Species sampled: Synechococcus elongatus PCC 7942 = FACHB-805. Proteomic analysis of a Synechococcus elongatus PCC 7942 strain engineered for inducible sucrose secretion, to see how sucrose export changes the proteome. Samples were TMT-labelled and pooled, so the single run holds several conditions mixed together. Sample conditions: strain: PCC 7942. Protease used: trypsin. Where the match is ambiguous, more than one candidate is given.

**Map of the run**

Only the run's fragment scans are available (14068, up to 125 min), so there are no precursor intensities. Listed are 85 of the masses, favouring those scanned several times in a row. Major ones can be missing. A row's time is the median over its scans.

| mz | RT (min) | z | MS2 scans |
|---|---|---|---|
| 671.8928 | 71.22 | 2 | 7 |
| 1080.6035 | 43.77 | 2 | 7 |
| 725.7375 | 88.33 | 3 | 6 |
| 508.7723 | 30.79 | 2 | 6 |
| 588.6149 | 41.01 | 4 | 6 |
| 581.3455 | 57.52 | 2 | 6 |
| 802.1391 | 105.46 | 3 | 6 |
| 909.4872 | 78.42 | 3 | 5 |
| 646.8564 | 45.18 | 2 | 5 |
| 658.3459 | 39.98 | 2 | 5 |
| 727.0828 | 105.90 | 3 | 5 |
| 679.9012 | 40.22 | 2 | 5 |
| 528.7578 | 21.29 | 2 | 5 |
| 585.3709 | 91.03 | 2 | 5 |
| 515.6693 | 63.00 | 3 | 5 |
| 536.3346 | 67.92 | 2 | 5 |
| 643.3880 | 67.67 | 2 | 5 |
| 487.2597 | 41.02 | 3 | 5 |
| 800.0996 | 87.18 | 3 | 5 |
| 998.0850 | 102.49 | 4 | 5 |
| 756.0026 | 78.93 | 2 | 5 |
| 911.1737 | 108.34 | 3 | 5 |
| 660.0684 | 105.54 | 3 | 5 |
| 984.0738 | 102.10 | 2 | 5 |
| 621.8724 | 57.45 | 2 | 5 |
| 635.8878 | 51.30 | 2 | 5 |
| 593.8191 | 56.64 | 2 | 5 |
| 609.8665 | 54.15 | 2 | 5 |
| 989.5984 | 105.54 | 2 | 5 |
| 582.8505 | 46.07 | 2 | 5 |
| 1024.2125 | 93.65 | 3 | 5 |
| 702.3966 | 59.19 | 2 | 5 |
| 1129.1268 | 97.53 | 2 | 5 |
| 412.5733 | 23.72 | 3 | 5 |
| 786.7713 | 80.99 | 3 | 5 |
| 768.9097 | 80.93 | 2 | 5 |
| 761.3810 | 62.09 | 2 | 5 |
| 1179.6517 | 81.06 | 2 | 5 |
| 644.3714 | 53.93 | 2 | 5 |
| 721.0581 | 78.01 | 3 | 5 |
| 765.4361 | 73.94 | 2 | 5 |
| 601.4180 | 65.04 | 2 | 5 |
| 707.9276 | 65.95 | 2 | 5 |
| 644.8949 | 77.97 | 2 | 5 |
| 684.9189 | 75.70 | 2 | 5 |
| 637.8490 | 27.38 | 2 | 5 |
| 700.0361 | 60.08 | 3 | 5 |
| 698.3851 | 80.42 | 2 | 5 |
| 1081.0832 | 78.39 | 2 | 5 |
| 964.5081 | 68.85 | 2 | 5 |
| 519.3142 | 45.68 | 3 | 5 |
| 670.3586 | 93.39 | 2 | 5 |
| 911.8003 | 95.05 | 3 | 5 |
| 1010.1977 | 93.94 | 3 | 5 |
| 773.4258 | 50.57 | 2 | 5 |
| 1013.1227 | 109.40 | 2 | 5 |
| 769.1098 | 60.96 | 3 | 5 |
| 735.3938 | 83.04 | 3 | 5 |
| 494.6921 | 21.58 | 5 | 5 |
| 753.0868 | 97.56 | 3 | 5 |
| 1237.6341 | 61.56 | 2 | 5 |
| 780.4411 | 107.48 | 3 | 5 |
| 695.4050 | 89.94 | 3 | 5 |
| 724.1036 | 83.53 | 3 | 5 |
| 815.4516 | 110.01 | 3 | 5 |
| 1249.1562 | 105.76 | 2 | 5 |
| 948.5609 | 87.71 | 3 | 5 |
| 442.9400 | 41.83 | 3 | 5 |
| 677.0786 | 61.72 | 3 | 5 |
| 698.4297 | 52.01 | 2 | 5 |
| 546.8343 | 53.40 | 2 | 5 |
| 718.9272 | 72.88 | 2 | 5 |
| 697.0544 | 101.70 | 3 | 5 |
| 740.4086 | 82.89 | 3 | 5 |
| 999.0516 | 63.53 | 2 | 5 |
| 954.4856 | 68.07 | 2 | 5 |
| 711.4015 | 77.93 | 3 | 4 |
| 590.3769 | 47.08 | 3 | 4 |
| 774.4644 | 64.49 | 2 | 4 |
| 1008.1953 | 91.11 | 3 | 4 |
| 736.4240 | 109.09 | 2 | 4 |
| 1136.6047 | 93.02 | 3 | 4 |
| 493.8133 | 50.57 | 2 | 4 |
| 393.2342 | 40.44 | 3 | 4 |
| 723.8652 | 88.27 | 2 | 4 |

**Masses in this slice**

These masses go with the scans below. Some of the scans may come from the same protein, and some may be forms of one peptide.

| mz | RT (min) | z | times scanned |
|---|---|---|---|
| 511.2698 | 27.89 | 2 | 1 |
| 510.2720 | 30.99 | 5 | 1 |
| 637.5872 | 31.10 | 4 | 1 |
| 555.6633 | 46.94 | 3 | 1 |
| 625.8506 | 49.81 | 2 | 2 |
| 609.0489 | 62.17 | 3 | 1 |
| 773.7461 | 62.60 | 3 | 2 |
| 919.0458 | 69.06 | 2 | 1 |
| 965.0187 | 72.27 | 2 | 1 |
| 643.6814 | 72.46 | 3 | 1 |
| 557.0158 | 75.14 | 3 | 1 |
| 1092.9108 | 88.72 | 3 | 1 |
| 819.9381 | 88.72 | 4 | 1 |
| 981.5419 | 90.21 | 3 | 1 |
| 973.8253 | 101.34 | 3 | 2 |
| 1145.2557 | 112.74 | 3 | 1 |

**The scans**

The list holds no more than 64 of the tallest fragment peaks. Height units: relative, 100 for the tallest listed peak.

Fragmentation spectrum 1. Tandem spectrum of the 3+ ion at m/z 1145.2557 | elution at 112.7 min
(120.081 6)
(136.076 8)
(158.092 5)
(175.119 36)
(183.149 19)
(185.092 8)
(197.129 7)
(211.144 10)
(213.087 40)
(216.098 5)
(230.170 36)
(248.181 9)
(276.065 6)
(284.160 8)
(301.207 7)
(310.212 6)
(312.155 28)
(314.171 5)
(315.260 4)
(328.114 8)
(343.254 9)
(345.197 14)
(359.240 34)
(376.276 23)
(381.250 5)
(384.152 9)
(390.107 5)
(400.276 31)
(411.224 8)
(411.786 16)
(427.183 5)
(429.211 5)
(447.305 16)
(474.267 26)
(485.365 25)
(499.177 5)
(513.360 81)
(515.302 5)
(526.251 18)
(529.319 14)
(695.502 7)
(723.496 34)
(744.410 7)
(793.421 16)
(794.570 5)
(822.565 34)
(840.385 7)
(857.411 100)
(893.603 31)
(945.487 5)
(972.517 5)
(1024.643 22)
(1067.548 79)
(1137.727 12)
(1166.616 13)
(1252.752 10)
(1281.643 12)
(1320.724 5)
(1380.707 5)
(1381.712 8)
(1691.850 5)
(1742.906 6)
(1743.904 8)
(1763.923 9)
Interpreted peaks: 175.119 [y(1)], 359.240 [y(3)], 474.267 [y(4)], 857.411 [y(8)], 429.211 [y(8)++], 1067.548 [y(10)], 1166.616 [y(11)], 1281.643 [y(12)], 1380.707 [y(13)], 1691.850 [y(16)], 343.254 [b(1)], 400.276 [b(2)], 513.360 [b(3)], 723.496 [b(5)], 822.565 [b(6)], 893.603 [b(7)], 1024.643 [b(8)], 1137.727 [b(9)], 1252.752 [b(10)], 1742.906 [b(14)], 158.092 [y(1)-NH3], 840.385 [y(8)-NH3], 315.260 [a(1)], 485.365 [a(3)], 695.502 [a(5)], 794.570 [a(6)], 183.149 [internal IP-CO], 185.092 [internal DP-CO], 197.129 [internal VP], 211.144 [internal IP], 213.087 [internal DP], 216.098 [internal TN], 276.065 [internal C[Carbamidomethyl]D], 310.212 [internal PIV], 312.155 [internal PDV], 314.171 [internal DVV], 328.114 [internal DPD], 381.250 [internal GIPI], 384.152 [internal PGND], 390.107 [internal NC[Carbamidomethyl]D], 411.224 [internal PDVV], 427.183 [internal DPDV], 499.177 [internal PGNDD], 526.251 [internal PDVVD], 230.170 [cleaved tag], 1381.712 [y(13) 13C], 1743.904 [b(14) 13C]
Top candidate: [TMT6plex]-LGIPIVAMLDTNC[Carbamidomethyl]DPDVVDVPIPGNDDAIR 99%

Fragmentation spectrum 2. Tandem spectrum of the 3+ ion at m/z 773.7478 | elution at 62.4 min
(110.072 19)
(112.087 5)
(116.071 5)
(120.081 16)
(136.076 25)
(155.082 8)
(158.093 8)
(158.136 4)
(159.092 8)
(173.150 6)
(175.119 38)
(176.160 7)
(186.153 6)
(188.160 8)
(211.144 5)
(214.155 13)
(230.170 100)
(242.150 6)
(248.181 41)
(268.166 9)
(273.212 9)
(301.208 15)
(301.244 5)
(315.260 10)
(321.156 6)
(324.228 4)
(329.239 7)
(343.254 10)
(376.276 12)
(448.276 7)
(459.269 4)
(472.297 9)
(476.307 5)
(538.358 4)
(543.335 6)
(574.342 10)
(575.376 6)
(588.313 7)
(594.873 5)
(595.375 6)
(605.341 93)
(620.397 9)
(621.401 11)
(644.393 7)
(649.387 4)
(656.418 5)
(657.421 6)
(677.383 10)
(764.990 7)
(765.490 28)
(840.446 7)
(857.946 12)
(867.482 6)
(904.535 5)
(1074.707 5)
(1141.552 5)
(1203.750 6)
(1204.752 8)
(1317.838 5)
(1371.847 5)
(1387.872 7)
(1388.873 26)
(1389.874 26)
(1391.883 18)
Interpreted peaks: 175.119 [y(1)], 605.341 [y(5)], 301.208 [b(1)], 448.276 [b(2)], 677.383 [b(5)], 840.446 [b(6)], 1141.552 [b(8)], 857.946 [b(11)++], 158.093 [y(1)-NH3], 321.156 [y(2)-NH3], 588.313 [y(5)-NH3], 273.212 [a(1)], 649.387 [a(5)], 268.166 [internal PGL], 574.342 [internal DTK[TMT6plex]], 112.087 [immonium R-NH3], 120.081 [immonium F], 136.076 [immonium Y], 159.092 [immonium W], 230.170 [cleaved tag]
Top candidate: [TMT6plex]-AFTGAYWDTK[TMT6plex]DPGLYR 90%

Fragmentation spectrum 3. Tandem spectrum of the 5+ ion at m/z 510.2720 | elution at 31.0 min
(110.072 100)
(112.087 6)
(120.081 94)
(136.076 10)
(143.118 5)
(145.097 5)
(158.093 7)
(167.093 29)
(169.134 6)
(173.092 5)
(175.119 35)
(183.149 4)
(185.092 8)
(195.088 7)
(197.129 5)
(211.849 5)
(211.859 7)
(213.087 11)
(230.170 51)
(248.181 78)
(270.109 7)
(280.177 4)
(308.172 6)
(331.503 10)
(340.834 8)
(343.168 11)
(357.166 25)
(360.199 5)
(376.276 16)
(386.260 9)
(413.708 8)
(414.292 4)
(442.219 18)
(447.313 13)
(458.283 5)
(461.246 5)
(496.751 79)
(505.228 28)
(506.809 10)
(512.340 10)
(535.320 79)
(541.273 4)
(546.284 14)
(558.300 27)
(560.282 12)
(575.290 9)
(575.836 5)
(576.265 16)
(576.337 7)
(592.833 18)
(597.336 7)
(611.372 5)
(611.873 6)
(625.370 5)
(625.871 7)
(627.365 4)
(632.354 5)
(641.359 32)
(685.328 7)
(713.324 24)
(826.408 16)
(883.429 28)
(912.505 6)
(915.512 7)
Interpreted peaks: 175.119 [y(1)], 360.199 [y(3)], 461.246 [y(4)], 558.300 [y(5)], 458.283 [y(6)++], 506.809 [y(7)++], 535.320 [y(8)++], 592.833 [y(9)++], 641.359 [y(10)++], 505.228 [b(2)], 576.265 [b(3)], 713.324 [b(4)], 357.166 [b(4)++], 826.408 [b(5)], 413.708 [b(5)++], 883.429 [b(6)], 442.219 [b(6)++], 340.834 [b(7)+++], 560.282 [b(8)++], 158.093 [y(1)-NH3], 541.273 [y(5)-NH3], 632.354 [y(10)-H2O++], 685.328 [a(4)], 167.093 [internal GH-CO], 185.092 [internal PD-CO], 195.088 [internal GH], 213.087 [internal PD], 270.109 [internal PDG], 308.172 [internal HLG], 512.340 [internal GPK[TMT6plex]], 627.365 [internal DGPK[TMT6plex]], 110.072 [immonium H], 112.087 [immonium R-NH3], 120.081 [immonium F], 230.170 [cleaved tag]
Top candidate: [TMT6plex]-C[Carbamidomethyl]DAHLGHVFPDGPK[TMT6plex]PTGQR 99%

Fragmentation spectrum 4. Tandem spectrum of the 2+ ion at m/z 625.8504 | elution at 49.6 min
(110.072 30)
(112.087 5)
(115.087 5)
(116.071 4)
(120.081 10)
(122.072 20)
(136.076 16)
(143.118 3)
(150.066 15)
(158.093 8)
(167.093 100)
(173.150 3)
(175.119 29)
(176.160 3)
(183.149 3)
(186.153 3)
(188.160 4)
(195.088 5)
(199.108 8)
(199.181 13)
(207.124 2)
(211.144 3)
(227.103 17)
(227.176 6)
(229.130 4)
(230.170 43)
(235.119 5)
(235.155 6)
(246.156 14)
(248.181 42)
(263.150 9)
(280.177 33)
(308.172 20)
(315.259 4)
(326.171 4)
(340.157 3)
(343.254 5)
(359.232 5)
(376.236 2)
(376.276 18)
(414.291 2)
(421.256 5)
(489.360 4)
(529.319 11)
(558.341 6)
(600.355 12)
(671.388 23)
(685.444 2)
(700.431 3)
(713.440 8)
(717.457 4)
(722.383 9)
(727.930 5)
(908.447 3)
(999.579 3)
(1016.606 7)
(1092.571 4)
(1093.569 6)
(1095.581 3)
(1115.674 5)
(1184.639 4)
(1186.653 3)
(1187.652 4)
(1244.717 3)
Interpreted peaks: 175.119 [y(1)], 246.156 [y(2)], 722.383 [y(6)], 908.447 [y(8)], 343.254 [b(1)], 414.291 [b(2)], 529.319 [b(3)], 600.355 [b(4)], 713.440 [b(5)], 158.093 [y(1)-NH3], 229.130 [y(2)-NH3], 315.259 [a(1)], 685.444 [a(5)], 112.087 [immonium R-NH3], 136.076 [immonium Y], 230.170 [cleaved tag]
Top candidate: [TMT6plex]-LADAIYEAR 99%

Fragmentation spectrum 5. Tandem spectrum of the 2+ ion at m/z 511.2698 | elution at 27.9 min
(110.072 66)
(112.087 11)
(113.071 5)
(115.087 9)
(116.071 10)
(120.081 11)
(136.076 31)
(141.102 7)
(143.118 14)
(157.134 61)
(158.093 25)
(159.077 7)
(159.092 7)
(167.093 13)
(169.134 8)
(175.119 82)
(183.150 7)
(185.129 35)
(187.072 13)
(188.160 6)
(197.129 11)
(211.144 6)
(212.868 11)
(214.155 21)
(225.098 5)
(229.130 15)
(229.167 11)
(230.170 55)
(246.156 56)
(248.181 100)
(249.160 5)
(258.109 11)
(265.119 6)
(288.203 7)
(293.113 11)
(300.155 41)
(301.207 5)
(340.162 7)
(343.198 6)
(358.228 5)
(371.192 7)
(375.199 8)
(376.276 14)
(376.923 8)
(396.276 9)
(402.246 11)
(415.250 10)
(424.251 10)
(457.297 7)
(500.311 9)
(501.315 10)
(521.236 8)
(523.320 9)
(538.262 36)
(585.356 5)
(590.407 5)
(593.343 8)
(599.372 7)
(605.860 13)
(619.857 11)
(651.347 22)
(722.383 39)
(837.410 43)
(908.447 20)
Against scan 4, the neutral mass is about 229.16 Da lighter. Recurring here: that scan's y(1), y(2), y(6) and y(8). Shifted by that mass: scan 4's b(2) to 185.129, b(3) to 300.155, b(4) to 371.192.
Interpreted peaks: 175.119 [y(1)], 246.156 [y(2)], 375.199 [y(3)], 538.262 [y(4)], 651.347 [y(5)], 722.383 [y(6)], 837.410 [y(7)], 908.447 [y(8)], 185.129 [b(2)], 300.155 [b(3)], 371.192 [b(4)], 158.093 [y(1)-NH3], 229.130 [y(2)-NH3], 521.236 [y(4)-NH3], 157.134 [a(2)], 343.198 [a(4)], 159.077 [internal AD-CO], 187.072 [internal AD], 258.109 [internal ADA], 265.119 [internal YE-CO], 293.113 [internal YE], 112.087 [immonium R-NH3], 136.076 [immonium Y]
Top candidate: LADAIYEAR 99%

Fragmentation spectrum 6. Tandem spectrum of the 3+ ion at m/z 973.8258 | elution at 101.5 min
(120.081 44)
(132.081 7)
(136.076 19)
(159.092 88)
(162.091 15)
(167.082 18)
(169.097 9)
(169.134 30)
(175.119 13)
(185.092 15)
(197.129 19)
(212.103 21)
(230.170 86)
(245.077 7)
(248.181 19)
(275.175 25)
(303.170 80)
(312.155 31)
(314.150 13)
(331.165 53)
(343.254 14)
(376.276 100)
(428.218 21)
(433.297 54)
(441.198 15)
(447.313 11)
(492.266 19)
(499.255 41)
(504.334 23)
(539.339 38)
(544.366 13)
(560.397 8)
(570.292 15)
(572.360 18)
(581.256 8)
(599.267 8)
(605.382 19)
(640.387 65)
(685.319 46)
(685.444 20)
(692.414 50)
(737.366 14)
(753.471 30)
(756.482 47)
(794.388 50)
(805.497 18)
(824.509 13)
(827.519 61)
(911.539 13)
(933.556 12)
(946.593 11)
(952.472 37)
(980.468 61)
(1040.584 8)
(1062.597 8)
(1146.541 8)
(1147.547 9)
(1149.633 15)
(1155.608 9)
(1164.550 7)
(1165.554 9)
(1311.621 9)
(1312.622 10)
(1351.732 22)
Interpreted peaks: 376.276 [y(1)], 539.339 [y(2)], 640.387 [y(3)], 753.471 [y(4)], 824.509 [y(5)], 911.539 [y(6)], 1040.584 [y(7)], 1155.608 [y(8)], 1351.732 [y(10)], 492.266 [b(2)], 737.366 [b(5)], 794.388 [b(6)], 980.468 [b(7)], 1164.550 [b(9)], 1311.621 [b(10)], 1146.541 [b(9)-H2O], 952.472 [a(7)], 312.155 [internal PVD], 441.198 [internal PVDE], 599.267 [internal PVDESA], 120.081 [immonium F], 136.076 [immonium Y], 159.092 [immonium W], 230.170 [cleaved tag], 1147.547 [b(9)-H2O 13C], 1165.554 [b(9) 13C], 1312.622 [b(10) 13C]
Top candidate: [TMT6plex]-FDSGTGWPSFWAPVDESAITYK[TMT6plex] 99%

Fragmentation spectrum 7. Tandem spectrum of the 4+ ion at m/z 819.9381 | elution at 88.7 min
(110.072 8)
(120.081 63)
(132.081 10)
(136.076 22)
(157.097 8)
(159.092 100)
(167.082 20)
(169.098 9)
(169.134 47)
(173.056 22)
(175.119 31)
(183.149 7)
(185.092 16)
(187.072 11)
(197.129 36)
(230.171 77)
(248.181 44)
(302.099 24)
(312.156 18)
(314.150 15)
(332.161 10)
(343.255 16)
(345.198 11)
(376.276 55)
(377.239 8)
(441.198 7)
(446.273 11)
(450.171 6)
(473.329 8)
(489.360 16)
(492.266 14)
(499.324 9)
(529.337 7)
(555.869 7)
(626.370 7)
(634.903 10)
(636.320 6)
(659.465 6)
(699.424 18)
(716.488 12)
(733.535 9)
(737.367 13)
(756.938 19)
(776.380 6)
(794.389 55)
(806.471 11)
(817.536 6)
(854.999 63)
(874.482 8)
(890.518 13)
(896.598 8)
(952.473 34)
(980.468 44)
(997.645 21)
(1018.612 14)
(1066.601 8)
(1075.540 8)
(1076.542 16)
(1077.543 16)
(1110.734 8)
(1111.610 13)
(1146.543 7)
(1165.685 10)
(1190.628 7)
Against scan 6, this peptide measures about 357.27 Da heavier. The peaks in common include scan 6's b(2), b(5), b(6), b(7) and y(1). Shifted by that mass: that scan's y(2) to 896.598 (y(3) here), y(3) to 997.645 (y(4) here), y(4) to 1110.734 (y(5) here).
Interpreted peaks: 376.276 [y(1)], 733.535 [y(2)], 896.598 [y(3)], 997.645 [y(4)], 499.324 [y(4)++], 1110.734 [y(5)], 555.869 [y(5)++], 634.903 [y(7)++], 699.424 [y(8)++], 756.938 [y(9)++], 806.471 [y(10)++], 854.999 [y(11)++], 890.518 [y(12)++], 377.239 [b(1)], 492.266 [b(2)], 636.320 [b(4)], 737.367 [b(5)], 794.389 [b(6)], 980.468 [b(7)], 776.380 [b(6)-H2O], 1146.543 [b(9)-H2O], 952.473 [a(7)], 157.097 [internal PS-CO], 167.082 [internal PS-H2O], 169.098 [internal AP], 169.134 [internal PV-CO], 185.092 [internal PS], 197.129 [internal PV], 312.156 [internal PVD], 314.150 [internal PSF-H2O], 332.161 [internal PSF], 441.198 [internal PVDE], 120.081 [immonium F], 136.076 [immonium Y], 159.092 [immonium W], 230.171 [cleaved tag]
Top candidate: [TMT6plex]-FDSGTGWPSFWAPVDESAITYK[TMT6plex]K[TMT6plex] 99%

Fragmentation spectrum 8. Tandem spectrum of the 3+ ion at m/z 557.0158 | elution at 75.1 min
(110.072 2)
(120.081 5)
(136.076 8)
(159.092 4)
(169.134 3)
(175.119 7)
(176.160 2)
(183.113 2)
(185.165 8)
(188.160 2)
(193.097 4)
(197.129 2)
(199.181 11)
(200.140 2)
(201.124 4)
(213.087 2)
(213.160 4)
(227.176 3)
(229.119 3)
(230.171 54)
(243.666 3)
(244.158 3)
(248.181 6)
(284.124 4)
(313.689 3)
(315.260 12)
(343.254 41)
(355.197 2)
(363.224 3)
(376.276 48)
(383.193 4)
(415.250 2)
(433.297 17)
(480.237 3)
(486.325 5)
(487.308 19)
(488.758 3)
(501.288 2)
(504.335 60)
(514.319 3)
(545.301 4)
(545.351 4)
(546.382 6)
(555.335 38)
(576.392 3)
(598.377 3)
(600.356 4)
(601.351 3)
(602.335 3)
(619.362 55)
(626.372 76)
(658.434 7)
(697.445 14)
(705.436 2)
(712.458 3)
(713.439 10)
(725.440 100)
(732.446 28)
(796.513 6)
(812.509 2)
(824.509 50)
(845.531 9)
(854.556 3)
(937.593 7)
Interpreted peaks: 376.276 [y(1)], 504.335 [y(2)], 619.362 [y(3)], 732.446 [y(4)], 845.531 [y(5)], 343.254 [b(1)], 555.335 [b(3)], 626.372 [b(4)], 725.440 [b(5)], 824.509 [b(6)], 937.593 [b(7)], 486.325 [y(2)-H2O], 487.308 [y(2)-NH3], 244.158 [y(2)-NH3++], 601.351 [y(3)-H2O], 602.335 [y(3)-NH3], 315.260 [a(1)], 598.377 [a(4)], 697.445 [a(5)], 796.513 [a(6)], 185.165 [internal VI-CO], 199.181 [internal II-CO], 201.124 [internal ID-CO], 213.087 [internal PD], 213.160 [internal VI], 227.176 [internal II], 229.119 [internal ID], 284.124 [internal PDA], 383.193 [internal PDAV], 230.171 [cleaved tag]
Top candidate: [TMT6plex]-LPDAVVIIDQK[TMT6plex] 99%

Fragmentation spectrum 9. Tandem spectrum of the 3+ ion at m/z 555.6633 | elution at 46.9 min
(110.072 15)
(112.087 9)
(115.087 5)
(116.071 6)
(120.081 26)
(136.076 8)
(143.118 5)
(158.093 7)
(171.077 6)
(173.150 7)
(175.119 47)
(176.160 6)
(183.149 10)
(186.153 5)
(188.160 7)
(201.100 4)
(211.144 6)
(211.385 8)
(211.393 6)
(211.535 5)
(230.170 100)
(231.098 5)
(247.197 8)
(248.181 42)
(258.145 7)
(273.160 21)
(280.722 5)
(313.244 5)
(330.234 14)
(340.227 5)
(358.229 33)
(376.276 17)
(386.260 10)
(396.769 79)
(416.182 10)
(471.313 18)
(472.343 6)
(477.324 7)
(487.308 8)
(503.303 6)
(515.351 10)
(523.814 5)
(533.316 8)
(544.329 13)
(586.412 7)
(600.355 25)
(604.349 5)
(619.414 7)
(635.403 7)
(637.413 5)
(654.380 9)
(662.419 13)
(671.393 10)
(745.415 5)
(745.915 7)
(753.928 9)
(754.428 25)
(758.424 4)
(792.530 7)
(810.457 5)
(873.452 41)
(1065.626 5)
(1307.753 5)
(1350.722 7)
Interpreted peaks: 175.119 [y(1)], 340.227 [y(3)++], 792.530 [y(4)], 396.769 [y(4)++], 1065.626 [y(7)], 533.316 [y(7)++], 1307.753 [y(9)], 654.380 [y(9)++], 358.229 [b(1)], 471.313 [b(2)], 600.355 [b(3)], 671.393 [b(4)], 758.424 [b(5)], 873.452 [b(6)], 158.093 [y(1)-NH3], 515.351 [y(2)-NH3], 662.419 [y(3)-NH3], 330.234 [a(1)], 112.087 [immonium R-NH3], 120.081 [immonium F], 230.170 [cleaved tag]
Top candidate: [TMT6plex]-QLEASDIFK[TMT6plex]R 99%

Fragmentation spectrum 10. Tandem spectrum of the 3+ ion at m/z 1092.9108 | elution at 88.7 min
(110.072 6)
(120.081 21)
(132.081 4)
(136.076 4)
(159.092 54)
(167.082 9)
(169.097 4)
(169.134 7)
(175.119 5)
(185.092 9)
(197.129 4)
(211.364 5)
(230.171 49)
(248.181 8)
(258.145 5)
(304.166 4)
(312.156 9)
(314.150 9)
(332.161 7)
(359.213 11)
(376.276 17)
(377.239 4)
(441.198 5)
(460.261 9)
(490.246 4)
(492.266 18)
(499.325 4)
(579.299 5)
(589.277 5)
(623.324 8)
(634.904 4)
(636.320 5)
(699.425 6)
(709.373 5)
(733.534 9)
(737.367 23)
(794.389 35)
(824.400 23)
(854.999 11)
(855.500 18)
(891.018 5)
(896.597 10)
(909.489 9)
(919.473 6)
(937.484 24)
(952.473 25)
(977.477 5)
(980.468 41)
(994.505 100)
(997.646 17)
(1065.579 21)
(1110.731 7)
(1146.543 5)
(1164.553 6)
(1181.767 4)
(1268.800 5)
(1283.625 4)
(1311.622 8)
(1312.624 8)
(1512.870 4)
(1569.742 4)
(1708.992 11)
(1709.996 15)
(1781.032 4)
The same neutral mass as scan 7, in a different charge state and at about the same time. Shared peaks include scan 7's y(2), y(3), y(4), y(4)++, y(5), y(7)++, y(8)++ and y(11)++.
Interpreted peaks: 376.276 [y(1)], 733.534 [y(2)], 896.597 [y(3)], 997.646 [y(4)], 499.325 [y(4)++], 1110.731 [y(5)], 1181.767 [y(6)], 1268.800 [y(7)], 634.904 [y(7)++], 699.425 [y(8)++], 1512.870 [y(9)], 1708.992 [y(11)], 854.999 [y(11)++], 377.239 [b(1)], 492.266 [b(2)], 579.299 [b(3)], 636.320 [b(4)], 737.367 [b(5)], 794.389 [b(6)], 980.468 [b(7)], 1164.553 [b(9)], 1311.622 [b(10)], 1146.543 [b(9)-H2O], 709.373 [a(5)], 952.473 [a(7)], 1283.625 [a(10)], 167.082 [internal PS-H2O], 169.097 [internal AP], 169.134 [internal PV-CO], 185.092 [internal PS], 197.129 [internal PV], 312.156 [internal PVD], 314.150 [internal PSF-H2O], 332.161 [internal PSF], 441.198 [internal PVDE], 589.277 [internal PSFWA], 120.081 [immonium F], 136.076 [immonium Y], 159.092 [immonium W], 230.171 [cleaved tag], 855.500 [y(11)++ 13C], 1312.624 [b(10) 13C], 1709.996 [y(11) 13C]
Top candidate: [TMT6plex]-FDSGTGWPSFWAPVDESAITYK[TMT6plex]K[TMT6plex] 99%

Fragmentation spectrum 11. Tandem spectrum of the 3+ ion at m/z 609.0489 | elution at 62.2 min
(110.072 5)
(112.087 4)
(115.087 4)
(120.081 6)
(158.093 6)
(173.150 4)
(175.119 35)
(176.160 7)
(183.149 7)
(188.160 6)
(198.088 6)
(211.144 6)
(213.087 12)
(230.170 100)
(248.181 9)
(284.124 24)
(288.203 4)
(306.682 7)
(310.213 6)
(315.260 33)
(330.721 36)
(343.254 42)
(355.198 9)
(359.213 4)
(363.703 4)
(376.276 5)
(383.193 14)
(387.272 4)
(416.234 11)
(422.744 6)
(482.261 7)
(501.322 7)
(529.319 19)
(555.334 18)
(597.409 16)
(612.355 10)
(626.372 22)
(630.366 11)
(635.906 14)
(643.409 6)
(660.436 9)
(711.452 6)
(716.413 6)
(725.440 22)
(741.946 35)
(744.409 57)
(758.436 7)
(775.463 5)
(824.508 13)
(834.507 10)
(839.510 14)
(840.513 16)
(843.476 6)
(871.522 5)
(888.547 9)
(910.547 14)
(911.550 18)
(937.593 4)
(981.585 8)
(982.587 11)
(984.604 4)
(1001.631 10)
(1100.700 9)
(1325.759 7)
Against scan 8, the neutral mass is about 156.10 Da heavier. Recurring here: that scan's b(1), b(3), b(4), b(5), b(6) and b(7). Moved by the same mass: that scan's y(2) to 660.436 (y(3) here), y(3) to 775.463 (y(4) here), y(4) to 888.547 (y(5) here), y(5) to 1001.631 (y(6) here).
Interpreted peaks: 175.119 [y(1)], 660.436 [y(3)], 330.721 [y(3)++], 775.463 [y(4)], 888.547 [y(5)], 1001.631 [y(6)], 501.322 [y(6)++], 1100.700 [y(7)], 635.906 [y(9)++], 741.946 [y(11)++], 343.254 [b(1)], 555.334 [b(3)], 626.372 [b(4)], 725.440 [b(5)], 824.508 [b(6)], 937.593 [b(7)], 158.093 [y(1)-NH3], 643.409 [y(3)-NH3], 758.436 [y(4)-NH3], 871.522 [y(5)-NH3], 984.604 [y(6)-NH3], 315.260 [a(1)], 213.087 [internal PD], 284.124 [internal PDA], 383.193 [internal PDAV], 482.261 [internal PDAVV], 112.087 [immonium R-NH3], 230.170 [cleaved tag]
Top candidate: [TMT6plex]-LPDAVVIIDQK[TMT6plex]R 99%

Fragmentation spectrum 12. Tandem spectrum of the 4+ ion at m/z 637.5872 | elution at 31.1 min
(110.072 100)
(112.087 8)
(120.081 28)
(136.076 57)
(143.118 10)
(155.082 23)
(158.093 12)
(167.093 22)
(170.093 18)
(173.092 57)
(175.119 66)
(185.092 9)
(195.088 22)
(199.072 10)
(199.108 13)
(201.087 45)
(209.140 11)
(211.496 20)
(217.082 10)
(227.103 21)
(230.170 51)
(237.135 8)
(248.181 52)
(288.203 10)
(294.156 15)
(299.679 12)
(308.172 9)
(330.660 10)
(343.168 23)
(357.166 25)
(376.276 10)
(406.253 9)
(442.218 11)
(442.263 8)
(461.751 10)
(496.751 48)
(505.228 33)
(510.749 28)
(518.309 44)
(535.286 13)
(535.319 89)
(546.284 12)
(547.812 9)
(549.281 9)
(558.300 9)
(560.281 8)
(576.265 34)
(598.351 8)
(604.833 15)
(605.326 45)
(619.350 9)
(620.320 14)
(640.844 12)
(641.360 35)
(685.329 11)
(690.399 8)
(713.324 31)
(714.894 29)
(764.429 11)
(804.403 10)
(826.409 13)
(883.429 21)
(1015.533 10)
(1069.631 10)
Same neutral mass as scan 3, in a different charge state and at about the same time. Shared peaks include that scan's b(5), b(6), b(6)++, b(8)++, y(1), y(5), y(8)++ and y(10)++.
Interpreted peaks: 175.119 [y(1)], 558.300 [y(5)], 1069.631 [y(8)], 535.319 [y(8)++], 641.360 [y(10)++], 714.894 [y(11)++], 764.429 [y(12)++], 505.228 [b(2)], 576.265 [b(3)], 713.324 [b(4)], 357.166 [b(4)++], 826.409 [b(5)], 883.429 [b(6)], 442.218 [b(6)++], 510.749 [b(7)++], 560.281 [b(8)++], 158.093 [y(1)-NH3], 685.329 [a(4)], 155.082 [internal GP], 167.093 [internal GH-CO], 195.088 [internal GH], 199.108 [internal PT], 209.140 [internal HV-CO], 237.135 [internal HV], 294.156 [internal GHV], 308.172 [internal HLG], 110.072 [immonium H], 112.087 [immonium R-NH3], 120.081 [immonium F], 230.170 [cleaved tag]
Top candidate: [TMT6plex]-C[Carbamidomethyl]DAHLGHVFPDGPK[TMT6plex]PTGQR 99%

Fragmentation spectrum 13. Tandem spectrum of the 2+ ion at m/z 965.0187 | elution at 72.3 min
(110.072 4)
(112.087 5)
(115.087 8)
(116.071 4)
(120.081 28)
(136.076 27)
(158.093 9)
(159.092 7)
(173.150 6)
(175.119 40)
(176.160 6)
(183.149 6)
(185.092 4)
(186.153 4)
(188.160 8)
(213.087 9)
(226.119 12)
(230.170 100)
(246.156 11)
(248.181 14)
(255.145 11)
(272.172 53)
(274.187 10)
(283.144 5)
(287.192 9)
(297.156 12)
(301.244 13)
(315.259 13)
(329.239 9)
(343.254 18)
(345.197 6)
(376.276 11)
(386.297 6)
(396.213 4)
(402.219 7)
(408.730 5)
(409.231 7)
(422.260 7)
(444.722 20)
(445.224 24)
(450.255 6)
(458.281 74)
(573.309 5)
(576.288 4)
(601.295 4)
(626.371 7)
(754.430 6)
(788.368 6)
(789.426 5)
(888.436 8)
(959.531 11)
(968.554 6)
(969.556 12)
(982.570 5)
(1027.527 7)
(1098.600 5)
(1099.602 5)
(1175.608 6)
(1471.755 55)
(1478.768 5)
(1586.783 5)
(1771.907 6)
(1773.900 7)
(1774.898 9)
Interpreted peaks: 175.119 [y(1)], 272.172 [y(2)], 789.426 [y(7)], 959.531 [y(9)], 1175.608 [y(11)], 1471.755 [y(14)], 1586.783 [y(15)], 343.254 [b(1)], 458.281 [b(2)], 626.371 [b(4)], 754.430 [b(5)], 1027.527 [b(8)], 158.093 [y(1)-NH3], 255.145 [y(2)-NH3], 315.259 [a(1)], 185.092 [internal DP-CO], 213.087 [internal DP], 297.156 [internal PAQ], 112.087 [immonium R-NH3], 120.081 [immonium F], 230.170 [cleaved tag]
Top candidate: [TMT6plex]-LDPAQSEGIGFAIEPR 99%

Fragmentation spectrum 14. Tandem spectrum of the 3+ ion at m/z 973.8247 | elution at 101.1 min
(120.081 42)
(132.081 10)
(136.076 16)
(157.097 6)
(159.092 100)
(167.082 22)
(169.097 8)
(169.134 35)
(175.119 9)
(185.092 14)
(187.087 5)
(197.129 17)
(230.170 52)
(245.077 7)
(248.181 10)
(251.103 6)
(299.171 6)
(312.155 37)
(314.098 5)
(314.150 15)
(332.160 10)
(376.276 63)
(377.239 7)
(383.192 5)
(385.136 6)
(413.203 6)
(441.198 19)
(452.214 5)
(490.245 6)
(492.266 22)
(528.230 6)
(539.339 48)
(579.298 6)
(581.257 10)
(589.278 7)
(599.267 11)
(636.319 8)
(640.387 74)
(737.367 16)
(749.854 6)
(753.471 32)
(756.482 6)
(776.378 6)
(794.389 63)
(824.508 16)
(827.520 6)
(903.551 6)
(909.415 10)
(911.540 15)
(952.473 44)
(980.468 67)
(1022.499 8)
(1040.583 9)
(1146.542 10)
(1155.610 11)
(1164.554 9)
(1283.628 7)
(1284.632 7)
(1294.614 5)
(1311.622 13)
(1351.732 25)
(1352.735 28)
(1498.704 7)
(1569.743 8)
The same precursor as scan 6 and at about the same time. Recurring here: that scan's y(2), y(3), y(4), y(5), y(6), y(7), y(8) and y(10).
Interpreted peaks: 376.276 [y(1)], 539.339 [y(2)], 640.387 [y(3)], 753.471 [y(4)], 824.508 [y(5)], 911.540 [y(6)], 1040.583 [y(7)], 1155.610 [y(8)], 1351.732 [y(10)], 377.239 [b(1)], 492.266 [b(2)], 579.298 [b(3)], 636.319 [b(4)], 737.367 [b(5)], 794.389 [b(6)], 980.468 [b(7)], 1164.554 [b(9)], 1311.622 [b(10)], 776.378 [b(6)-H2O], 1146.542 [b(9)-H2O], 952.473 [a(7)], 1283.628 [a(10)], 157.097 [internal PS-CO], 167.082 [internal PS-H2O], 169.097 [internal AP], 169.134 [internal PV-CO], 185.092 [internal PS], 197.129 [internal PV], 245.077 [internal DE], 312.155 [internal PVD], 314.150 [internal PSF-H2O], 332.160 [internal PSF], 383.192 [internal APVD], 441.198 [internal PVDE], 528.230 [internal PVDES], 589.278 [internal PSFWA], 599.267 [internal PVDESA], 120.081 [immonium F], 136.076 [immonium Y], 159.092 [immonium W], 230.170 [cleaved tag], 1284.632 [a(10) 13C], 1352.735 [y(10) 13C]
Top candidate: [TMT6plex]-FDSGTGWPSFWAPVDESAITYK[TMT6plex] 99%

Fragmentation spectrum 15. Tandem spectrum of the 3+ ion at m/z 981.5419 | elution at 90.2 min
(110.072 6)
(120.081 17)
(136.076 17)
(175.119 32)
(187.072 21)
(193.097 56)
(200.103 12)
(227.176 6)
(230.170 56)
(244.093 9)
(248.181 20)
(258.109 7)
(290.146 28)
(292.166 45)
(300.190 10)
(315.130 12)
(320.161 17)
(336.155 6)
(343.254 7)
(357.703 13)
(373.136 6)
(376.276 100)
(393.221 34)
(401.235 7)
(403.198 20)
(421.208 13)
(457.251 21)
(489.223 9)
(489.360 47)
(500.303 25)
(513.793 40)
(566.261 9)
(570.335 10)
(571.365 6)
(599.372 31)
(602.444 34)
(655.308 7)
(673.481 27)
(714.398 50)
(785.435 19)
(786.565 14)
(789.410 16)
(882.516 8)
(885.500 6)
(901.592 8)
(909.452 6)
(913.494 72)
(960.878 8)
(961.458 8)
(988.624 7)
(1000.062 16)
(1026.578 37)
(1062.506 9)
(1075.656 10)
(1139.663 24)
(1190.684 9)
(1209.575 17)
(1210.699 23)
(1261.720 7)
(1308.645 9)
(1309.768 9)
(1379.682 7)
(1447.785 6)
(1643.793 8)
Interpreted peaks: 376.276 [y(1)], 489.360 [y(2)], 602.444 [y(3)], 673.481 [y(4)], 786.565 [y(5)], 901.592 [y(6)], 988.624 [y(7)], 1075.656 [y(8)], 1190.684 [y(9)], 1261.720 [y(10)], 1447.785 [y(12)], 401.235 [b(2)], 500.303 [b(3)], 599.372 [b(4)], 714.398 [b(5)], 785.435 [b(6)], 913.494 [b(7)], 1026.578 [b(8)], 1139.663 [b(9)], 1210.699 [b(10)], 1309.768 [b(11)], 885.500 [a(7)], 187.072 [internal DA], 200.103 [internal AQ], 227.176 [internal LL], 244.093 [internal GEG], 258.109 [internal GEA], 315.130 [internal DAQ], 373.136 [internal GEGE], 230.170 [cleaved tag]
Top candidate: [TMT6plex]-GNVVDAQLLAVGEGEADSSDLALIK[TMT6plex] 99%

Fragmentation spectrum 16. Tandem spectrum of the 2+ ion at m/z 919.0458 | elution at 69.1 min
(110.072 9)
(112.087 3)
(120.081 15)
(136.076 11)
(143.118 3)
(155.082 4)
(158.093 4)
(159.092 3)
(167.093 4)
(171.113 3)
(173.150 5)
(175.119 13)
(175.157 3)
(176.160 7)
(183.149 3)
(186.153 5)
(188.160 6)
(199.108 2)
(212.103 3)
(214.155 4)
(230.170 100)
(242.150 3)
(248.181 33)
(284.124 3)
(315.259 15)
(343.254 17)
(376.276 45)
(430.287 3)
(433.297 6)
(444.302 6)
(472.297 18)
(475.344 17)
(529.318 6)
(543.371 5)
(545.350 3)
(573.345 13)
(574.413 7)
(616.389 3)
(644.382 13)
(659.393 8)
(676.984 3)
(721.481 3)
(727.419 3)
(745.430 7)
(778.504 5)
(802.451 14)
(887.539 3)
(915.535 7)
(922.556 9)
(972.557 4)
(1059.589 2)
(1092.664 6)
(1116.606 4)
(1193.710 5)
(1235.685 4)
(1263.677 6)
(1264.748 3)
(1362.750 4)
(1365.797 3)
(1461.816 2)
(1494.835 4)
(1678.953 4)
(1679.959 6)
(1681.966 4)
Interpreted peaks: 376.276 [y(1)], 475.344 [y(2)], 574.413 [y(3)], 721.481 [y(4)], 778.504 [y(5)], 922.556 [y(7)], 1092.664 [y(9)], 1193.710 [y(10)], 1264.748 [y(11)], 1365.797 [y(12)], 1494.835 [y(13)], 343.254 [b(1)], 472.297 [b(2)], 573.345 [b(3)], 644.382 [b(4)], 745.430 [b(5)], 802.451 [b(6)], 915.535 [b(7)], 972.557 [b(8)], 1059.589 [b(9)], 1116.606 [b(10)], 1263.677 [b(11)], 1362.750 [b(12)], 1461.816 [b(13)], 727.419 [b(5)-H2O], 315.259 [a(1)], 444.302 [a(2)], 545.350 [a(3)], 616.389 [a(4)], 887.539 [a(7)], 1235.685 [a(11)], 143.118 [internal GL-CO], 171.113 [internal GL], 120.081 [immonium F], 230.170 [cleaved tag]
Top candidate: [TMT6plex]-IETATGLGSGFVVK[TMT6plex] 99%

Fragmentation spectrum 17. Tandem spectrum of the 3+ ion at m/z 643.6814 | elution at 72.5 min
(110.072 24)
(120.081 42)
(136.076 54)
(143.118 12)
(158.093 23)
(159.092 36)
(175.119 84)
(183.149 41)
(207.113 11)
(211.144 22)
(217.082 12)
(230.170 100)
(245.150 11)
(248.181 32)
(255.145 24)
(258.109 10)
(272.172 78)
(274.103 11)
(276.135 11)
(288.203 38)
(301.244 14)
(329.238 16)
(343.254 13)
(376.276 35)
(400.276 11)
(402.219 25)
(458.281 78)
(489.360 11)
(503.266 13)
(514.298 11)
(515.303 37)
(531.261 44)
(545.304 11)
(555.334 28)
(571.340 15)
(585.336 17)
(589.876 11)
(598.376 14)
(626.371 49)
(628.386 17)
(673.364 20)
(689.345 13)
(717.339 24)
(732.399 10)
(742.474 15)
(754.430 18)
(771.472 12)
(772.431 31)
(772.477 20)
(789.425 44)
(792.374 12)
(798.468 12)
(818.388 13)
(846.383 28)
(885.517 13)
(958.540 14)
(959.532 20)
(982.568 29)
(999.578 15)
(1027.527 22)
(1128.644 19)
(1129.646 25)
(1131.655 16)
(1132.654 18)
The same neutral mass as scan 13, at another charge and at about the same time. The peaks in common include scan 13's b(2), b(4), b(5), b(8), y(1), y(2), y(7) and y(9).
Interpreted peaks: 175.119 [y(1)], 272.172 [y(2)], 514.298 [y(4)], 585.336 [y(5)], 732.399 [y(6)], 789.425 [y(7)], 959.532 [y(9)], 343.254 [b(1)], 458.281 [b(2)], 555.334 [b(3)], 626.371 [b(4)], 754.430 [b(5)], 1027.527 [b(8)], 158.093 [y(1)-NH3], 255.145 [y(2)-NH3], 598.376 [a(4)], 274.103 [internal SEG], 276.135 [internal GFA], 120.081 [immonium F], 230.170 [cleaved tag]
Top candidate: [TMT6plex]-LDPAQSEGIGFAIEPR 99%
Looks chimeric with: [TMT6plex]-VADLLQEIR, 2+, precursor 643.39. Ions: 288.203 [y(2)], 400.276 [b(2)], 515.303 [b(3)], 545.304 [y(4)], 628.386 [b(4)], 771.472 [y(6)]

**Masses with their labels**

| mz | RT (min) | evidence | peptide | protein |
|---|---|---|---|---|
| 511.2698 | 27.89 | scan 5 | LADAIYEAR | rpsB |
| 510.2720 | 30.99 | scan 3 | [TMT6plex]-C[Carbamidomethyl]DAHLGHVFPDGPK[TMT6plex]PTGQR | msrB |
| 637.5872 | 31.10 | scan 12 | [TMT6plex]-C[Carbamidomethyl]DAHLGHVFPDGPK[TMT6plex]PTGQR | msrB |
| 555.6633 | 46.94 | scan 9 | [TMT6plex]-QLEASDIFK[TMT6plex]R | Protease (Q31R06) |
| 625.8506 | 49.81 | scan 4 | [TMT6plex]-LADAIYEAR | rpsB |
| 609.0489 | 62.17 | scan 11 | [TMT6plex]-LPDAVVIIDQK[TMT6plex]R | rpsB |
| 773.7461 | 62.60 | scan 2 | [TMT6plex]-AFTGAYWDTK[TMT6plex]DPGLYR | msrB |
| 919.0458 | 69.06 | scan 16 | [TMT6plex]-IETATGLGSGFVVK[TMT6plex] | Protease (Q31R06) |
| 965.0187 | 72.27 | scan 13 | [TMT6plex]-LDPAQSEGIGFAIEPR | Protease (Q31R06) |
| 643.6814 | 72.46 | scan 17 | [TMT6plex]-LDPAQSEGIGFAIEPR | Protease (Q31R06) |
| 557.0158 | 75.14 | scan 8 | [TMT6plex]-LPDAVVIIDQK[TMT6plex] | rpsB |
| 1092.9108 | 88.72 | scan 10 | [TMT6plex]-FDSGTGWPSFWAPVDESAITYK[TMT6plex]K[TMT6plex] | msrB |
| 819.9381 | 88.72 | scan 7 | [TMT6plex]-FDSGTGWPSFWAPVDESAITYK[TMT6plex]K[TMT6plex] | msrB |
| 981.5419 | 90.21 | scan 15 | [TMT6plex]-GNVVDAQLLAVGEGEADSSDLALIK[TMT6plex] | Protease (Q31R06) |
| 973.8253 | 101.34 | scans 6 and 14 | [TMT6plex]-FDSGTGWPSFWAPVDESAITYK[TMT6plex] | msrB |
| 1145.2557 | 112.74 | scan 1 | [TMT6plex]-LGIPIVAMLDTNC[Carbamidomethyl]DPDVVDVPIPGNDDAIR | rpsB |

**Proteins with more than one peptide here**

- Scans 1, 4, 5, 8 and 11: 4 peptides of Small ribosomal subunit protein uS2 (rpsB, Q31K59). These scans cover residues 157-168, 179-208 and 217-225 of its 251 residues.
- Scans 2, 3, 6, 7, 10, 12 and 14: 4 peptides of Peptide methionine sulfoxide reductase MsrB (msrB, Q31L49). These scans cover residues 32-47, 62-84 and 100-118 of its 140 residues.
- Scans 9, 13, 15, 16 and 17: 4 peptides of Protease (Synpcc7942_0481, Q31R06). These scans cover residues 42-51, 59-72, 100-124 and 203-218 of its 371 residues.